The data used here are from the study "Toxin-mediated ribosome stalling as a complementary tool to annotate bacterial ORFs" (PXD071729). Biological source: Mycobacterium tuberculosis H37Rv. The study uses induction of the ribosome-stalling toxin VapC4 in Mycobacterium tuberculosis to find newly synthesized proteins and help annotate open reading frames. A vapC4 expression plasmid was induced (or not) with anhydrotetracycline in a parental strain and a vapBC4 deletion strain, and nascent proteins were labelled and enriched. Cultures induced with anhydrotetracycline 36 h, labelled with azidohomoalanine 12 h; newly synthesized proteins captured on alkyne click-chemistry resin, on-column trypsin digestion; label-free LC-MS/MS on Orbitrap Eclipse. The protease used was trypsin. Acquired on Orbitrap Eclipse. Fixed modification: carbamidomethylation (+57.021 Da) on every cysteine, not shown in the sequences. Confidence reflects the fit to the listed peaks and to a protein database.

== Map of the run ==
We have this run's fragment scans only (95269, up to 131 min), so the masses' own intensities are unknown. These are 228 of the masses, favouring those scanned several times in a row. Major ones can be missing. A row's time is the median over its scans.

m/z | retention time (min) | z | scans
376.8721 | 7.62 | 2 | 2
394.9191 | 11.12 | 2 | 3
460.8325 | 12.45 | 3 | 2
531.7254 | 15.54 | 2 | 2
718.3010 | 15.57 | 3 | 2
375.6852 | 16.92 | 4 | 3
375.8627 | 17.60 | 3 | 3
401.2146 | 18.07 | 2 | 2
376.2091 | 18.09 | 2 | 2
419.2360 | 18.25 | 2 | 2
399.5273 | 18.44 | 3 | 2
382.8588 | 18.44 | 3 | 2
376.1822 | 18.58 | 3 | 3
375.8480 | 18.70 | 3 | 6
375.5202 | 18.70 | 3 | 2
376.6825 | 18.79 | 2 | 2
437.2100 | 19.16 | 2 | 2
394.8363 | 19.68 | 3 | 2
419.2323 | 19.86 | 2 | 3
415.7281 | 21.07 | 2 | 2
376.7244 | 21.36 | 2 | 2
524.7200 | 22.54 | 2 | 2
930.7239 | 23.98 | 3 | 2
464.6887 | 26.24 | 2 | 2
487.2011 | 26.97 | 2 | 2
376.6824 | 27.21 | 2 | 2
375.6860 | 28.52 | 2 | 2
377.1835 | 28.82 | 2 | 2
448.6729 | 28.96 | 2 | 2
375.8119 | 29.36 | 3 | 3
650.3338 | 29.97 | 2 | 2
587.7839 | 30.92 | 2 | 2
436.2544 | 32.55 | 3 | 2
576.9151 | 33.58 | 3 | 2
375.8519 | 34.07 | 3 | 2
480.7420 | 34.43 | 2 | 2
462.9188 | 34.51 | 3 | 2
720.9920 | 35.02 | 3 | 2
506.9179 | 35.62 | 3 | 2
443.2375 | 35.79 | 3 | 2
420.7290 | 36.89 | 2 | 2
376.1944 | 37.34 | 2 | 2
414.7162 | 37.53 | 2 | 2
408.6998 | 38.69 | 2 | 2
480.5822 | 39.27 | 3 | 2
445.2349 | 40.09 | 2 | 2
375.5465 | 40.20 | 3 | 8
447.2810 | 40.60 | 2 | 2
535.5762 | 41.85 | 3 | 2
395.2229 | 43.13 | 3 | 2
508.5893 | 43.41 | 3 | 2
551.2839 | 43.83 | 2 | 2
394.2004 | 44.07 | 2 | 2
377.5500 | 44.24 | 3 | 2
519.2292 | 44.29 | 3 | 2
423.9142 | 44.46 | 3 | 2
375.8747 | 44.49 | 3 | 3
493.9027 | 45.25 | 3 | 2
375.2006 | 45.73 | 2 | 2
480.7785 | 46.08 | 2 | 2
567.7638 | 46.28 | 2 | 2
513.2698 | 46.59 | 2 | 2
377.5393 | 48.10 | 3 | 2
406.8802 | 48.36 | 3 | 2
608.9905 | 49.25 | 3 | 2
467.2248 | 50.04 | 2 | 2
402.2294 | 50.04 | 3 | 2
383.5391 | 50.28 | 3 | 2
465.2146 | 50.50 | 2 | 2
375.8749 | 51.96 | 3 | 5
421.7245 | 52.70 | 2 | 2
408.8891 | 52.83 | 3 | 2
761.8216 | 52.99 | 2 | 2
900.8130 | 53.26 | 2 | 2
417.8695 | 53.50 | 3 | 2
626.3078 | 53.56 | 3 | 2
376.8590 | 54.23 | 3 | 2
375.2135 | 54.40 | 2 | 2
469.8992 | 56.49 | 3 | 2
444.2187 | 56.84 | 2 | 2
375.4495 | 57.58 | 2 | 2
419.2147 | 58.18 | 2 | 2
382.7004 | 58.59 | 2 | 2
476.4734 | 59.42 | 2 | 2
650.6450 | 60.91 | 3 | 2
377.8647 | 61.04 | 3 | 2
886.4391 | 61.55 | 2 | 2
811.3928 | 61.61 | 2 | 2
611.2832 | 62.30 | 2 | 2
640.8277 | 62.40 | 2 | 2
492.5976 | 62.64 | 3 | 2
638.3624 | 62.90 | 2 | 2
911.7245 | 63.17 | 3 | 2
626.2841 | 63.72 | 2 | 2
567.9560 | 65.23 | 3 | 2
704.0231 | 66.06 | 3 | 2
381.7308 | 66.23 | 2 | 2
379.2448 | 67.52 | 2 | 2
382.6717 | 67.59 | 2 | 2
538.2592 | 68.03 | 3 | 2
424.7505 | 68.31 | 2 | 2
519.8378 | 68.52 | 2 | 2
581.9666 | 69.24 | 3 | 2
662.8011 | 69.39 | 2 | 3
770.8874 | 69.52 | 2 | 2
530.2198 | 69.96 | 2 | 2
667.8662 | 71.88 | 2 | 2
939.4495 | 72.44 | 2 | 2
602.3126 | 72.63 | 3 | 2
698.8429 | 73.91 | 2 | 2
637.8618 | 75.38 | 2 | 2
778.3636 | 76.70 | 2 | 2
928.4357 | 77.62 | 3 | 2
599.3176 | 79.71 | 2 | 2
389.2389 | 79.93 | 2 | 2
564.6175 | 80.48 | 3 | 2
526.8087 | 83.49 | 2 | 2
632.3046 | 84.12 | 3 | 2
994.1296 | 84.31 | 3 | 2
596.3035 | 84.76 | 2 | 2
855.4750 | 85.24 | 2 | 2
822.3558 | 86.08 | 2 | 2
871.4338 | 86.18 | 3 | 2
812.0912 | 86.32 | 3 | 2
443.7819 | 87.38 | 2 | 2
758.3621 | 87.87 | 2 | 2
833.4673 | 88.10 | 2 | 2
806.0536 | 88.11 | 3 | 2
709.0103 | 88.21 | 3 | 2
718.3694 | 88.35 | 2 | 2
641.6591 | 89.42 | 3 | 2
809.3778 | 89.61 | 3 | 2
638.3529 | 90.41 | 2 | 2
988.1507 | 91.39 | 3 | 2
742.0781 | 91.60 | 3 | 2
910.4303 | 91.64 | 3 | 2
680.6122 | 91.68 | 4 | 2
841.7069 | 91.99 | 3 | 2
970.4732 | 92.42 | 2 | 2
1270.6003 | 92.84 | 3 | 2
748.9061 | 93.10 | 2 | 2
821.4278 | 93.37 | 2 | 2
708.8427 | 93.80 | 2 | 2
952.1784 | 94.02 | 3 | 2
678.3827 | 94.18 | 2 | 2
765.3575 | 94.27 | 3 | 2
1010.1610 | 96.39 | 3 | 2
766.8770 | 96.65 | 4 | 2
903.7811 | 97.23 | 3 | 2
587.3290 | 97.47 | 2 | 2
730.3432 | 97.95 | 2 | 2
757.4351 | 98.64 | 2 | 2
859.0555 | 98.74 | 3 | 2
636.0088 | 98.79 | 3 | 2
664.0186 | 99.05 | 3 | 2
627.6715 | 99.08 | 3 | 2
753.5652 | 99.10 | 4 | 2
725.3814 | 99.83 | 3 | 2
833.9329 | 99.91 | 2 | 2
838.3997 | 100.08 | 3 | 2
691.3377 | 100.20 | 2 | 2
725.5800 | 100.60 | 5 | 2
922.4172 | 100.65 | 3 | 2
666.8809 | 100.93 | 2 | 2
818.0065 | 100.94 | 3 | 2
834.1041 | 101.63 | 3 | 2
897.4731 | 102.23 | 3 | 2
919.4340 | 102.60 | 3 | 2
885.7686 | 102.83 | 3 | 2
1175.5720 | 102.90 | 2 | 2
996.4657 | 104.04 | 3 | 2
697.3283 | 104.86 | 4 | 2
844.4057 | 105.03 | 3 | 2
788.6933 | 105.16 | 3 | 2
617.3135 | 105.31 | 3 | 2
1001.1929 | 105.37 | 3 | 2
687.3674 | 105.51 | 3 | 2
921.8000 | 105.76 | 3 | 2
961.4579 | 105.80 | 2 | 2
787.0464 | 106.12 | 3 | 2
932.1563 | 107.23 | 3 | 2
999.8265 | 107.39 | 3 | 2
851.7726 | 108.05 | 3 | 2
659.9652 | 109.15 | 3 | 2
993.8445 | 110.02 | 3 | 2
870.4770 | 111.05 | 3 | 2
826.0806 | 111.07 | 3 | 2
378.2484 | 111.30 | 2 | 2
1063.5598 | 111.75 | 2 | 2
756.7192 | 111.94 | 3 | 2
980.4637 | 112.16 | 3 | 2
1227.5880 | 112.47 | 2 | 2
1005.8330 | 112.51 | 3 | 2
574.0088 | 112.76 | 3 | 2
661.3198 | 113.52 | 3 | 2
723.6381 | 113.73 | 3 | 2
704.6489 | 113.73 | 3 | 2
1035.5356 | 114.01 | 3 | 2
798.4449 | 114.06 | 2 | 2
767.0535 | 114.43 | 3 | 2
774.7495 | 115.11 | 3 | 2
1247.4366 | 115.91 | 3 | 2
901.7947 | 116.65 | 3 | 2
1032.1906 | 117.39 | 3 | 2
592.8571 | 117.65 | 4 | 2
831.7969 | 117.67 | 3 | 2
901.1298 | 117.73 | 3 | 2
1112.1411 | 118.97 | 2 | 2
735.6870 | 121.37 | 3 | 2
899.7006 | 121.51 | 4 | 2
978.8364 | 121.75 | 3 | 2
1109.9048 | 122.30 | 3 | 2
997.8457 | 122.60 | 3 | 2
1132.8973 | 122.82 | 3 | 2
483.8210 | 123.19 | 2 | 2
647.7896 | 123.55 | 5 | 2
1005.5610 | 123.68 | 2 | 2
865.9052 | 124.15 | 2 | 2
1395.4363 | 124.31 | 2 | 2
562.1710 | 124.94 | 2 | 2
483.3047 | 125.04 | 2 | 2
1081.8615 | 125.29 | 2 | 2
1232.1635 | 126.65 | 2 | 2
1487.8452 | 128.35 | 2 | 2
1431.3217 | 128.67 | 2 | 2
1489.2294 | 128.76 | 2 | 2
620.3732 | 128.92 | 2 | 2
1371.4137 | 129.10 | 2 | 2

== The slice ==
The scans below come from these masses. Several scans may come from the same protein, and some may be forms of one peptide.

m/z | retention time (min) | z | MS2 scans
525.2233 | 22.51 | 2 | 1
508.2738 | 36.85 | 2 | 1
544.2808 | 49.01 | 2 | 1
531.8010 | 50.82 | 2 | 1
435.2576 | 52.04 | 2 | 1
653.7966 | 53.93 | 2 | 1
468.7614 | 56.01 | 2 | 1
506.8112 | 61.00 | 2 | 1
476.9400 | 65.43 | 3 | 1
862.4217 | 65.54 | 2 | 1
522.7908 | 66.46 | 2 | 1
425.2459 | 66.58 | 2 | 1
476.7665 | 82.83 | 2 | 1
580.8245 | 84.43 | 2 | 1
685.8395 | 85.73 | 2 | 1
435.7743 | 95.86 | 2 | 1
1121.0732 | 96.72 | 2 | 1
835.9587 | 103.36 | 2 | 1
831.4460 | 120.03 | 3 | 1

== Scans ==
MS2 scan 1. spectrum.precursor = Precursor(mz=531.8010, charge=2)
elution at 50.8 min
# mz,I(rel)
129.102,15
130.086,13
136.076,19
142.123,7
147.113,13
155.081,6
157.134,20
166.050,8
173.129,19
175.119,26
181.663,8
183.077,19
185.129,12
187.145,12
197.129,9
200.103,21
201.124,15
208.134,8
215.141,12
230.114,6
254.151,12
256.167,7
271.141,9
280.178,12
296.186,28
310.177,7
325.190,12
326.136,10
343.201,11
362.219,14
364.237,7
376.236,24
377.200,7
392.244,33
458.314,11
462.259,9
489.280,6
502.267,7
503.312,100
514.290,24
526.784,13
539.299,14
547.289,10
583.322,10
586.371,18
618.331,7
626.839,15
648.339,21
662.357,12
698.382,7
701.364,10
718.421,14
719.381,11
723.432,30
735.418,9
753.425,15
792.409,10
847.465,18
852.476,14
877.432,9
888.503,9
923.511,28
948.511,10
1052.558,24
Suggested sequence: GRPLDLTYK
Conf.: probable
Alternative assignments: -
Fragment annotation: 129.10 [y1-18], 130.09 [y1-17], 136.08 [immonium Y], 147.11 [y1], 310.18 [y2], 539.30 [b5], 735.42 [b7-18], 753.43 [b7]

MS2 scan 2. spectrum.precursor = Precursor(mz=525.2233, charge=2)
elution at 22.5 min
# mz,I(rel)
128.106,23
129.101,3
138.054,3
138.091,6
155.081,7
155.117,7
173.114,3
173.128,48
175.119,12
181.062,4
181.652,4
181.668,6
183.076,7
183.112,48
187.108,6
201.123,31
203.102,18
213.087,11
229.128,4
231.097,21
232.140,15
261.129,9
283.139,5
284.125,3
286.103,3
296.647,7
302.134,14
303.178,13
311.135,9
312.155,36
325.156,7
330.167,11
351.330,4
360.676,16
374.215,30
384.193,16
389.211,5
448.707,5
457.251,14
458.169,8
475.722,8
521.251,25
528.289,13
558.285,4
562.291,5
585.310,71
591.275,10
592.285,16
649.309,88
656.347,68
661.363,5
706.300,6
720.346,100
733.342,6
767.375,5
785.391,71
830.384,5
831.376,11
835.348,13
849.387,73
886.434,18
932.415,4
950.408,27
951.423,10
Suggested sequence: VDEDSDVDR
Conf.: probable
Alternative assignments: -
Fragment annotation: 175.12 [y1], 187.11 [a2], 389.21 [y3], 591.28 [y5], 706.30 [y6], 835.35 [y7]
Another precursor seems to contribute: VTEAGAM[+15.9949]AAGR (2+, m/z 525.26): 201.12 [b2], 232.14 [y2], 303.18 [y3], 330.17 [b3], 374.22 [y4], 521.25 [y5], 592.29 [y6], 649.31 [y7], 720.35 [y8], 849.39 [y9]

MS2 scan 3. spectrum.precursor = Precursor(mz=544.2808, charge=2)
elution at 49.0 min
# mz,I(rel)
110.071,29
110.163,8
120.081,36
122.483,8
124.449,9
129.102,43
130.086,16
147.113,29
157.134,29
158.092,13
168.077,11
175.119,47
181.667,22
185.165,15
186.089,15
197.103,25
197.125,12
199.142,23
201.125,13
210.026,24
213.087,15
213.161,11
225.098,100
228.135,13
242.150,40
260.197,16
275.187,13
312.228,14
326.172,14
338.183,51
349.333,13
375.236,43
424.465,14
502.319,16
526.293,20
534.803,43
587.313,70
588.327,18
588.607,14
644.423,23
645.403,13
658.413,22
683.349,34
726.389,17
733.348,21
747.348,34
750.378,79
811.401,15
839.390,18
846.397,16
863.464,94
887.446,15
Suggested sequence: SHLYPDSLR
Conf.: confident
Alternative assignments: -
Fragment annotation: 110.07 [immonium H], 158.09 [y1-17], 175.12 [y1], 197.10 [a2], 201.13 [SL internal], 213.09 [PD internal], 225.10 [b2], 338.18 [b3], 375.24 [y3], 587.31 [y5], 733.35 [y6-17], 750.38 [y6], 863.46 [y7]

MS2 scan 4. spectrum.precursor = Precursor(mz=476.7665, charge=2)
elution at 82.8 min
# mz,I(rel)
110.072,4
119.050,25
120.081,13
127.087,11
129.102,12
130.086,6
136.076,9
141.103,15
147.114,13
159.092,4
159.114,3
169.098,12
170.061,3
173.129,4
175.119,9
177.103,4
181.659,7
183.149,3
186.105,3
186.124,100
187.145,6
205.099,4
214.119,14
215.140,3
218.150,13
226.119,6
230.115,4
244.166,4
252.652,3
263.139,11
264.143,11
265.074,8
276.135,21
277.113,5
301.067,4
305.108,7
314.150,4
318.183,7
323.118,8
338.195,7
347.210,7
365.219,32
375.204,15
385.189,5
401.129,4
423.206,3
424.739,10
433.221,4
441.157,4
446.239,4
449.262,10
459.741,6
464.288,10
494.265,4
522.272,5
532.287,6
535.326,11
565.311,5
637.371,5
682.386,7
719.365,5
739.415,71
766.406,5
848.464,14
Suggested sequence: NVGFAVFAK
Conf.: confident
Alternative assignments: -
Fragment annotation: 120.08 [immonium F], 129.10 [y1-18], 130.09 [y1-17], 147.11 [y1], 177.10 [GF-28 internal], 186.12 [a2], 205.10 [GF internal], 214.12 [b2], 218.15 [y2], 276.14 [GFA internal], 318.18 [FAV internal], 347.21 [y3-18], 365.22 [y3], 375.20 [VGFA internal], 464.29 [y4], 535.33 [y5], 739.42 [y7]

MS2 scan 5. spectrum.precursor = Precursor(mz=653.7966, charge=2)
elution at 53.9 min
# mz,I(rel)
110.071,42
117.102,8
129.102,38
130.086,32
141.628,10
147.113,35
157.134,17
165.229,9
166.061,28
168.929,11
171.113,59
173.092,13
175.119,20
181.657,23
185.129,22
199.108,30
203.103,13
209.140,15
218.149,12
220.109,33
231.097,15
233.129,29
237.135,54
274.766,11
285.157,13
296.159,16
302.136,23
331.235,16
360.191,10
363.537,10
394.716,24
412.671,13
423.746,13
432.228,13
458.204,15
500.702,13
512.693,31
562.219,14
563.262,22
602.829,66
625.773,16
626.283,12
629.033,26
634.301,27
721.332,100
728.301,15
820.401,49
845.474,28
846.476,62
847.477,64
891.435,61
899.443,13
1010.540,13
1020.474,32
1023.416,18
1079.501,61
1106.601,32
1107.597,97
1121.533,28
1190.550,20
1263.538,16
Suggested sequence: not identified
Some peaks fit a peptide that may have been co-isolated: LATEAVSAMQER (2+, m/z 653.33): 175.12 [y1], 185.13 [b2], 563.26 [y4], 634.30 [y5], 721.33 [y6], 820.40 [y7], 891.44 [y8], 1020.47 [y9], 1121.53 [y10]

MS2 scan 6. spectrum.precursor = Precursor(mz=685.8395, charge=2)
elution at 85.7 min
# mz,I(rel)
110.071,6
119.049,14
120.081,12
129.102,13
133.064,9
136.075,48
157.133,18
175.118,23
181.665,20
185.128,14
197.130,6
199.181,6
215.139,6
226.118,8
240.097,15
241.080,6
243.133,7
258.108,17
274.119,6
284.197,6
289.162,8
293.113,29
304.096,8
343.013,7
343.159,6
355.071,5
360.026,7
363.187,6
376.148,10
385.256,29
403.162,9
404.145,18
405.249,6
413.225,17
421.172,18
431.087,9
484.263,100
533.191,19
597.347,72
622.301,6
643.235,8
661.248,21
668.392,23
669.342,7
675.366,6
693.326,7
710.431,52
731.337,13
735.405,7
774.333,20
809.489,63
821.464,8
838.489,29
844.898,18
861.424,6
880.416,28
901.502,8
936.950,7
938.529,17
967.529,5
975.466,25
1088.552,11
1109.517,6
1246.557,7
Suggested sequence: DGMQEPLVDPLR selected as M+1
Conf.: possible
Alternative assignments: DGMQ[+0.9840]EPLVDPLR (unlikely)
Fragment annotation for the leading candidate: 175.12 [y1], 304.10 [b3], 385.26 [y3], 405.25 [y7(2+)], 809.49 [y7], 938.53 [y8]

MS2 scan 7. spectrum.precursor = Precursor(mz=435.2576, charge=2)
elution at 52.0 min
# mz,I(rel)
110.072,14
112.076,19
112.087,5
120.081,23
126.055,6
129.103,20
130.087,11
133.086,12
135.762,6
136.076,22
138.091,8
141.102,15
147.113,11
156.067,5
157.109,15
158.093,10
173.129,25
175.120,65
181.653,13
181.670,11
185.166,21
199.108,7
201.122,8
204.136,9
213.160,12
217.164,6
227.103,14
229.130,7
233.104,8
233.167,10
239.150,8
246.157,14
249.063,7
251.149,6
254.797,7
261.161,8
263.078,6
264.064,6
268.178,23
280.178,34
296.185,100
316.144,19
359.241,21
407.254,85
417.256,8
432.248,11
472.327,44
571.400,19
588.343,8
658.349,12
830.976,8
Suggested sequence: unidentified

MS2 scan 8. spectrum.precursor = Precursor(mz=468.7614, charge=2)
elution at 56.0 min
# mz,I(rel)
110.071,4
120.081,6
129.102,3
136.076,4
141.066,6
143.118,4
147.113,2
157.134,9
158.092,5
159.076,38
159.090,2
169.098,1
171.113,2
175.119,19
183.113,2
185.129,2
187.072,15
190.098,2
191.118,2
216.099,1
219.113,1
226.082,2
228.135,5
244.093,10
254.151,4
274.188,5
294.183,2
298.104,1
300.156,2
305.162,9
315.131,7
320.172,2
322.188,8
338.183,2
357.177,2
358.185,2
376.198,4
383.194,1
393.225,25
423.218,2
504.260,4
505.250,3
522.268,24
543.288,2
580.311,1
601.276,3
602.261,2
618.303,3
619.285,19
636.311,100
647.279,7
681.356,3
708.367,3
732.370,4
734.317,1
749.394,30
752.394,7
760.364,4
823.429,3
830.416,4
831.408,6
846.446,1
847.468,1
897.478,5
Suggested sequence: LAATELYR
Conf.: probable
Alternative assignments: -
Fragment annotation: 136.08 [immonium Y], 157.13 [a2], 158.09 [y1-17], 175.12 [y1], 185.13 [b2], 320.17 [y2-18], 338.18 [y2], 580.31 [y4], 681.36 [y5], 752.39 [y6], 823.43 [y7]

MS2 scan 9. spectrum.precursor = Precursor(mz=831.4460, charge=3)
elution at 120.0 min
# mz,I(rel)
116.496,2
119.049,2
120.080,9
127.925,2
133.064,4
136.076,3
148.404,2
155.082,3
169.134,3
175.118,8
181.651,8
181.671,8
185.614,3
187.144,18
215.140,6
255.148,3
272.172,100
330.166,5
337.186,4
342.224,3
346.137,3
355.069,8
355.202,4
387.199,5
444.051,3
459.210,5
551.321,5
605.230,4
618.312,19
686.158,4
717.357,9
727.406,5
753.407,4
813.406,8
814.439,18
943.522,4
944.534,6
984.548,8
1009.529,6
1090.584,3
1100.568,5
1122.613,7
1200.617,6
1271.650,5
Suggested sequence: TIDEPGLSPVLVATDGLSQLVDPR
Conf.: confident
Alternative assignments: -
Fragment annotation: 155.08 [PG internal], 175.12 [y1], 187.14 [a2], 215.14 [b2], 255.15 [y2-17], 272.17 [y2], 330.17 [b3], 355.20 [y6-18(2+)], 387.20 [y3], 459.21 [b4], 551.32 [PGLSPV internal], 727.41 [y6], 813.41 [b8], 814.44 [y7], 984.55 [y9], 1009.53 [b10], 1122.61 [b11], 1200.62 [y11], 1271.65 [y12]

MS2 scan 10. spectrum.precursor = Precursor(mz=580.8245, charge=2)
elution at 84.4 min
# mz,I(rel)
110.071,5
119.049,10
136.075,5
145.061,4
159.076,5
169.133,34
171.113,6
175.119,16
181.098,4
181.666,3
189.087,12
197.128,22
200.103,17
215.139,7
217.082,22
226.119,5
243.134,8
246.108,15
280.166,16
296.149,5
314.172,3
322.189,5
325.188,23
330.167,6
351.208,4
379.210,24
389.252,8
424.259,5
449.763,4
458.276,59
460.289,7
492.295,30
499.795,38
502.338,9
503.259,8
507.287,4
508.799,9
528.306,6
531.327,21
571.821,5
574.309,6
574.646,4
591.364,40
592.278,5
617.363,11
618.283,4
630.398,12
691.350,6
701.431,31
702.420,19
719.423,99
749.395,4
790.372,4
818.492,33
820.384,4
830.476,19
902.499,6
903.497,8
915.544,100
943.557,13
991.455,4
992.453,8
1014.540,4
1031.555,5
Suggested sequence: SGTPVQVLGFR
Conf.: confident
Alternative assignments: -
Fragment annotation: 145.06 [b2], 159.08 [GT internal], 169.13 [PV-28 internal], 171.11 [LG internal], 175.12 [y1], 197.13 [PV internal], 246.11 [b3], 322.19 [y2], 325.19 [PVQ internal], 379.21 [y3], 424.26 [PVQV internal], 449.76 [y8-17(2+)], 458.28 [y8(2+)], 492.30 [y4], 499.80 [y9-18(2+)], 508.80 [y9(2+)], 528.31 [y10-18(2+)], 571.82 [precursor-18(2+)], 591.36 [y5], 719.42 [y6], 818.49 [y7], 915.54 [y8]
Another precursor seems to contribute: QLTEHVQGDIDLITR (3+, m/z 579.98): 389.25 [y3], 502.34 [y4], 617.36 [y5], 902.50 [y8]

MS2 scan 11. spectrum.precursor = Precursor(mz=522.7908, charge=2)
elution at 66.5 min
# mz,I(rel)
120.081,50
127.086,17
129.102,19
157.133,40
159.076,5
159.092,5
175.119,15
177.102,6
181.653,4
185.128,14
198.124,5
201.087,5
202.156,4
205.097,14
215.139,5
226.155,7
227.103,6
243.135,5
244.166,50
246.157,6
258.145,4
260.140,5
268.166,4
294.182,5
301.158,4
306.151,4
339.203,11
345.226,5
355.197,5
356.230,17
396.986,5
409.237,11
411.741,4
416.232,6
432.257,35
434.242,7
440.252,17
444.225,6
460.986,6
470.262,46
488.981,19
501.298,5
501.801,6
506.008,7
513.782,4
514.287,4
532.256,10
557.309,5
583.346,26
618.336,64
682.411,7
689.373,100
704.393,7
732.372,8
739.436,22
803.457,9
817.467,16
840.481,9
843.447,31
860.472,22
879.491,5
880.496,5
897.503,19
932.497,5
Suggested sequence: FGTGVLPEPK
Conf.: confident
Alternative assignments: -
Fragment annotation: 120.08 [immonium F], 129.10 [y1-18], 177.10 [a2], 205.10 [b2], 226.16 [y2-18], 244.17 [y2], 258.15 [TGV internal], 355.20 [y3-18], 411.74 [y8-18(2+)], 440.25 [y9-18(2+)], 444.23 [b5-18], 470.26 [y4], 513.78 [precursor-18(2+)], 514.29 [precursor-18(2+) 13C], 557.31 [b6-18], 583.35 [y5], 682.41 [y6], 739.44 [y7], 840.48 [y8], 879.49 [y9-18], 897.50 [y9]

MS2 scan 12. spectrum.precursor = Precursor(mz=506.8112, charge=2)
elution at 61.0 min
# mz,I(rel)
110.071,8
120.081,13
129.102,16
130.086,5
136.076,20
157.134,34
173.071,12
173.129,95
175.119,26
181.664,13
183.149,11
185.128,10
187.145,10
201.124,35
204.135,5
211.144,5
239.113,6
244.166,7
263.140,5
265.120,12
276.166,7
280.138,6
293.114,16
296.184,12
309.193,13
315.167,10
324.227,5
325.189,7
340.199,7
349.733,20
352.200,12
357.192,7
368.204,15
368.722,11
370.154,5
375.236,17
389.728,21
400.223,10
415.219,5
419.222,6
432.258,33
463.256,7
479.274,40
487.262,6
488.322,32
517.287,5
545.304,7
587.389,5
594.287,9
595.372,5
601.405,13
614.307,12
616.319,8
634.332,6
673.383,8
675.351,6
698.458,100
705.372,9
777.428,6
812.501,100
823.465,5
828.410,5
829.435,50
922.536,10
Suggested sequence: TVNPIIVTR
Conf.: confident
Alternative assignments: -
Fragment annotation: 173.13 [a2], 175.12 [y1], 183.15 [PI-28 internal], 201.12 [b2], 211.14 [PI internal], 276.17 [y2], 315.17 [b3], 324.23 [PII internal], 325.19 [NPI internal], 349.73 [y6(2+)], 375.24 [y3], 488.32 [y4], 601.41 [y5], 698.46 [y6], 812.50 [y7]

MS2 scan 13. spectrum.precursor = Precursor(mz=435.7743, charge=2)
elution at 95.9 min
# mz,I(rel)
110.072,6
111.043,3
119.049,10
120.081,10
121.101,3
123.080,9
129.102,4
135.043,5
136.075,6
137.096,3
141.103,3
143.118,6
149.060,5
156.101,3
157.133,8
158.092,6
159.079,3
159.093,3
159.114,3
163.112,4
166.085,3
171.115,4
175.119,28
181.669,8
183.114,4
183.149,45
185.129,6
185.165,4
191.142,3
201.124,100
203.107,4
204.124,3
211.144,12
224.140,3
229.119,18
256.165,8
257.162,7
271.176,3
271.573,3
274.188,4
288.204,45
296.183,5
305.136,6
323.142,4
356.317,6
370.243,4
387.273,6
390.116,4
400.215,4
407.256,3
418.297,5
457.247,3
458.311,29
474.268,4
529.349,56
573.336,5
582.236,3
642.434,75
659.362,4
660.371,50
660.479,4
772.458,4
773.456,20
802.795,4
Suggested sequence: DILAALVR
Conf.: confident
Alternative assignments: -
Fragment annotation: 157.13 [LA-28 internal], 158.09 [y1-17], 175.12 [y1], 185.13 [LA internal], 201.12 [a2], 229.12 [b2], 256.17 [LAA internal], 257.16 [y2-17], 274.19 [y2], 370.24 [y3-17], 387.27 [y3], 458.31 [y4], 529.35 [y5], 642.43 [y6]

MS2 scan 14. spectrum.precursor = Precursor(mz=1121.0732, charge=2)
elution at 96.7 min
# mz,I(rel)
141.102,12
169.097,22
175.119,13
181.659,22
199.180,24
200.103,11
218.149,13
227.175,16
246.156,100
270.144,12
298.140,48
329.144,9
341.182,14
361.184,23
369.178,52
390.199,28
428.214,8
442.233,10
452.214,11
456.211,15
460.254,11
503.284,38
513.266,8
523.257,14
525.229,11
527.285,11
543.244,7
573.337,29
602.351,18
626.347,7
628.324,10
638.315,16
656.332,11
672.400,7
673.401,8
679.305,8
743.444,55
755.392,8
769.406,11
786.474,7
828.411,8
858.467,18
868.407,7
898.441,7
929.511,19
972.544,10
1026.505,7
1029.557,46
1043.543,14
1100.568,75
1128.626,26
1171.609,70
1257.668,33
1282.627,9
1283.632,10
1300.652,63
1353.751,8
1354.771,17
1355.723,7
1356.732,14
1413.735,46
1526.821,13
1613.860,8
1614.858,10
Suggested sequence: TAPAEASSLLEAGNADAVLVDAR
Conf.: confident
Alternative assignments: -
Fragment annotation: 141.10 [AP-28 internal], 169.10 [AP internal], 175.12 [y1], 246.16 [y2], 270.14 [b3], 298.14 [PAE internal], 341.18 [b4], 361.18 [y3], 369.18 [APAE internal], 452.21 [b5-18], 456.21 [PAEAS internal], 460.25 [y4], 523.26 [b6-18], 543.24 [PAEASS internal], 573.34 [y5], 672.40 [y6], 743.44 [y7], 755.39 [y15-17(2+)], 828.41 [b9], 858.47 [y8], 929.51 [y9], 1043.54 [y10], 1100.57 [y11], 1171.61 [y12], 1282.63 [y13-18], 1283.63 [y13-17], 1300.65 [y13], 1413.74 [y14], 1526.82 [y15], 1613.86 [y16], 1614.86 [y16 13C]
Another precursor seems to contribute: IIAQEDDTVEVGGELAVIGDAK (2+, m/z 1121.57): 218.15 [y2], 227.18 [b2], 390.20 [y4], 503.28 [y5], 602.35 [y6], 786.47 [y8], 972.54 [y10], 1029.56 [y11], 1128.63 [y12], 1257.67 [y13], 1356.73 [y14]

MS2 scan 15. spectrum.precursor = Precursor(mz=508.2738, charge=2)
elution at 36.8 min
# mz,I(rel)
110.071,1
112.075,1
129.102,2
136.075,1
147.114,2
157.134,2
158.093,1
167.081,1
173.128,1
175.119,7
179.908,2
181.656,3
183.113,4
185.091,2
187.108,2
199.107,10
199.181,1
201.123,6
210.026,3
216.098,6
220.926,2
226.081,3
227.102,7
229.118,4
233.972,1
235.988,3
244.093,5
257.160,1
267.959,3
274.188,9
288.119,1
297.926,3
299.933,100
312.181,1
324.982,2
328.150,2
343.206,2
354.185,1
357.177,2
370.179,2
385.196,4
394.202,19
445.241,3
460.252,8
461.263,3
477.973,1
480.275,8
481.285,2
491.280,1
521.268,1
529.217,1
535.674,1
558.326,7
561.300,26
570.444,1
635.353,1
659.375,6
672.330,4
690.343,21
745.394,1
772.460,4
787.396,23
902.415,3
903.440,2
Suggested sequence: NEITPTNVK
Conf.: probable
Alternative assignments: -
Fragment annotation: 129.10 [y1-18], 147.11 [y1], 216.10 [a2], 226.08 [b2-18], 244.09 [b2], 357.18 [b3], 558.33 [y5], 659.38 [y6], 772.46 [y7]

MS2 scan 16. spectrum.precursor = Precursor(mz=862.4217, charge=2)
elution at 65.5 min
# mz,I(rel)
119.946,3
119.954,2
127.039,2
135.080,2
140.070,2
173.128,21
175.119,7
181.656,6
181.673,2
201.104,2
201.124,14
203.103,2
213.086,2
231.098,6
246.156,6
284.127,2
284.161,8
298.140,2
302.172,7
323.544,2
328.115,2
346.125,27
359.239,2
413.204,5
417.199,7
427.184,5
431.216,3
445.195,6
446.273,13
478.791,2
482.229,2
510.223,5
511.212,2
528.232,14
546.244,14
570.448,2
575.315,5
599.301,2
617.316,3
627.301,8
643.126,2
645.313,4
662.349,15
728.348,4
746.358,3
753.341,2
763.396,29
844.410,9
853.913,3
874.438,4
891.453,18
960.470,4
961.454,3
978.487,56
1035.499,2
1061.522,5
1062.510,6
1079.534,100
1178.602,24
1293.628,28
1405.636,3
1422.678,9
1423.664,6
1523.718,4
Suggested sequence: SLTEDVTSQTSESLAR
Conf.: confident
Alternative assignments: -
Fragment annotation: 173.13 [a2], 175.12 [y1], 201.12 [b2], 203.10 [TE-28 internal], 213.09 [TE-18 internal], 231.10 [TE internal], 246.16 [y2], 284.16 [b3-18], 302.17 [b3], 328.12 [TED-18 internal], 346.13 [TED internal], 359.24 [y3], 413.20 [b4-18], 417.20 [SESL internal], 431.22 [b4], 445.20 [TEDV internal], 446.27 [y4], 528.23 [b5-18], 546.24 [b5], 575.32 [y5], 617.32 [a6], 627.30 [b6-18], 645.31 [b6], 662.35 [y6], 728.35 [b7-18], 746.36 [b7], 763.40 [y7], 853.91 [precursor-17(2+)], 891.45 [y8], 960.47 [y9-18], 961.45 [b9], 978.49 [y9], 1061.52 [y10-18], 1079.53 [y10], 1178.60 [y11], 1293.63 [y12], 1405.64 [y13-17], 1422.68 [y13], 1523.72 [y14]

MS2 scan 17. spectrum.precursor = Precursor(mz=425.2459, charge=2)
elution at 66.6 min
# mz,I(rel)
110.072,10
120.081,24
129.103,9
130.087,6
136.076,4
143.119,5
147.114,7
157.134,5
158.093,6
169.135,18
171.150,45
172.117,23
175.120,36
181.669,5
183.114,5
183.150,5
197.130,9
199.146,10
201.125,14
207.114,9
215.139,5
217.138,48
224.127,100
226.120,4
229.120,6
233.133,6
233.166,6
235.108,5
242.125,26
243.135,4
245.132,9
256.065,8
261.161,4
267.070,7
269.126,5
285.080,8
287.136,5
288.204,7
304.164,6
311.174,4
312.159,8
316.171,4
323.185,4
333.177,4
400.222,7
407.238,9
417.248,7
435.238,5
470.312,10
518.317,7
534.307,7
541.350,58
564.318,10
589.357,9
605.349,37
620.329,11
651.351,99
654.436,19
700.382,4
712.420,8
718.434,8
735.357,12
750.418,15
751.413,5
Suggested sequence: VVSFLER
Conf.: confident
Alternative assignments: -
Fragment annotation: 120.08 [immonium F], 158.09 [y1-17], 171.15 [a2], 175.12 [y1], 199.15 [b2], 287.14 [y2-17], 304.16 [y2], 400.22 [y3-17], 417.25 [y3], 564.32 [y4], 651.35 [y5], 750.42 [y6]

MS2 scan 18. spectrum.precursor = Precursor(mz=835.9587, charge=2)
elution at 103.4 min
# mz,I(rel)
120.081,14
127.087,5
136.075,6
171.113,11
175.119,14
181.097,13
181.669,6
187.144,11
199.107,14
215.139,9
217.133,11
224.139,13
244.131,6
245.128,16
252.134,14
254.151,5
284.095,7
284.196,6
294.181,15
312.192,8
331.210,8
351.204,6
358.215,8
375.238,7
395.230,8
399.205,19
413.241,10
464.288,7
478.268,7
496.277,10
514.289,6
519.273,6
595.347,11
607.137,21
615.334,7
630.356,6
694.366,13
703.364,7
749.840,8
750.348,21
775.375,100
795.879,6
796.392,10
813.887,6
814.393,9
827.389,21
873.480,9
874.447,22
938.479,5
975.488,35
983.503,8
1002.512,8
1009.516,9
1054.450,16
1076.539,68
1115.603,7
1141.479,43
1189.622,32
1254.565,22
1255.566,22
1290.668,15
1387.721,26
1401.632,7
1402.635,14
Suggested sequence: LGIPTITTVPWTTDR
Conf.: confident
Alternative assignments: -
Fragment annotation: 171.11 [b2], 175.12 [y1], 284.20 [b3], 294.18 [IPT-18 internal], 312.19 [IPT internal], 413.24 [PTIT internal], 464.29 [b5-18], 514.29 [PTITT internal], 694.37 [y12(2+)], 775.38 [y6], 874.45 [y7], 975.49 [y8], 1076.54 [y9], 1189.62 [y10], 1290.67 [y11], 1387.72 [y12]

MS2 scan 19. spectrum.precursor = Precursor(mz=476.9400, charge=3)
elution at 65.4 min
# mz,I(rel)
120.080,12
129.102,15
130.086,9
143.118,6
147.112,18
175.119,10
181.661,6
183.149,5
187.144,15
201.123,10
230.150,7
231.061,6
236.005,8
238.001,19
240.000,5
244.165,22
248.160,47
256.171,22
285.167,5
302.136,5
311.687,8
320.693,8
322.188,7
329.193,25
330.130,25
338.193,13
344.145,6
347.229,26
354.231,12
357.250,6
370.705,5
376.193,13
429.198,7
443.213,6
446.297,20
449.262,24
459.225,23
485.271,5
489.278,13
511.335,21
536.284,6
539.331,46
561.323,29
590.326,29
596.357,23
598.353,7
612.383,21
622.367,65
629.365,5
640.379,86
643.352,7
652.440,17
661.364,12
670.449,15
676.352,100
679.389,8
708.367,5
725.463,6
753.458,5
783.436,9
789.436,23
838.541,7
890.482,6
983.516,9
Suggested sequence: ATRPLTIDDVVTK
Conf.: confident
Alternative assignments: -
Fragment annotation: 129.10 [y1-18], 130.09 [y1-17], 147.11 [y1], 201.12 [VT internal], 230.15 [y2-18], 231.06 [DD internal], 248.16 [y2], 311.69 [b6-18(2+)], 320.69 [b6(2+)], 329.19 [b3], 330.13 [DDV internal], 344.15 [IDD internal], 347.23 [y3], 429.20 [DDVV internal], 443.21 [IDDV internal], 446.30 [y4], 511.34 [a5], 539.33 [b5], 561.32 [y5], 612.38 [a6], 622.37 [b6-18], 640.38 [b6], 676.35 [y6], 679.39 [y12(2+)], 725.46 [a7], 753.46 [b7], 789.44 [y7], 890.48 [y8], 983.52 [b9]

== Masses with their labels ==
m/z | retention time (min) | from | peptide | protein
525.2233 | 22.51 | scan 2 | VDEDSDVDR | NYN domain-containing protein (P96389)
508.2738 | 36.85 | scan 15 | NEITPTNVK | cpsY
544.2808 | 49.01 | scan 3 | SHLYPDSLR | pks10
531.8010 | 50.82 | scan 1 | GRPLDLTYK | Transcriptional regulatory protein (O53830)
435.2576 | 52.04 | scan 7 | unknown | -
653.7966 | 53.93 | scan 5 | unknown | -
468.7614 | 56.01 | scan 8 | LAATELYR | oxyS
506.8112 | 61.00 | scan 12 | TVNPIIVTR | cpsY
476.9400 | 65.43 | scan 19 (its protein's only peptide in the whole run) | ATRPLTIDDVVTK | Probable conserved transmembrane protein (O53420) (rests on one peptide)
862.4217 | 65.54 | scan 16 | SLTEDVTSQTSESLAR | NYN domain-containing protein (P96389)
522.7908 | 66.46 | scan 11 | FGTGVLPEPK | ceoB
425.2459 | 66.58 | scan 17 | VVSFLER | cpsY
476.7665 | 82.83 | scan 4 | NVGFAVFAK | NYN domain-containing protein (P96389)
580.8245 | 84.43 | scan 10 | SGTPVQVLGFR | NYN domain-containing protein (P96389)
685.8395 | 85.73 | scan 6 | DGMQEPLVDPLR selected as M+1 (only a guess) | Transcriptional regulatory protein (O53830), if the peptide is right
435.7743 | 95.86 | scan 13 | DILAALVR | Possible transcriptional regulatory protein (Probably TetR-family) (O53310)
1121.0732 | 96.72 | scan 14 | TAPAEASSLLEAGNADAVLVDAR | Transcriptional regulatory protein (O53830)
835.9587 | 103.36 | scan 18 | LGIPTITTVPWTTDR | ceoB
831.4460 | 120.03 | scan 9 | TIDEPGLSPVLVATDGLSQLVDPR | cpsY

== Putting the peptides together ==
- Scans 1 and 14: 2 peptides of Transcriptional regulatory protein (Rv0818, O53830). These scans cover residues 29-51 and 145-153 of its 255 residues. Scan 6 may belong here too.
- Scans 2, 4, 10 and 16: 4 peptides of NYN domain-containing protein (Rv0207c, P96389). These scans cover residues 2-17, 119-127, 130-138 and 175-185 of its 242 residues.
- Scans 9, 12, 15 and 17: 4 peptides of Exopolysaccharide phosphotransferase CpsY (cpsY, P9WGD1). These scans cover residues 16-24, 98-121, 171-179 and 494-500 of its 532 residues.
- Scans 11 and 18: 2 peptides of Trk system potassium uptake protein TrkA (ceoB, I6XF25). These scans cover residues 111-125 and 179-188 of its 227 residues.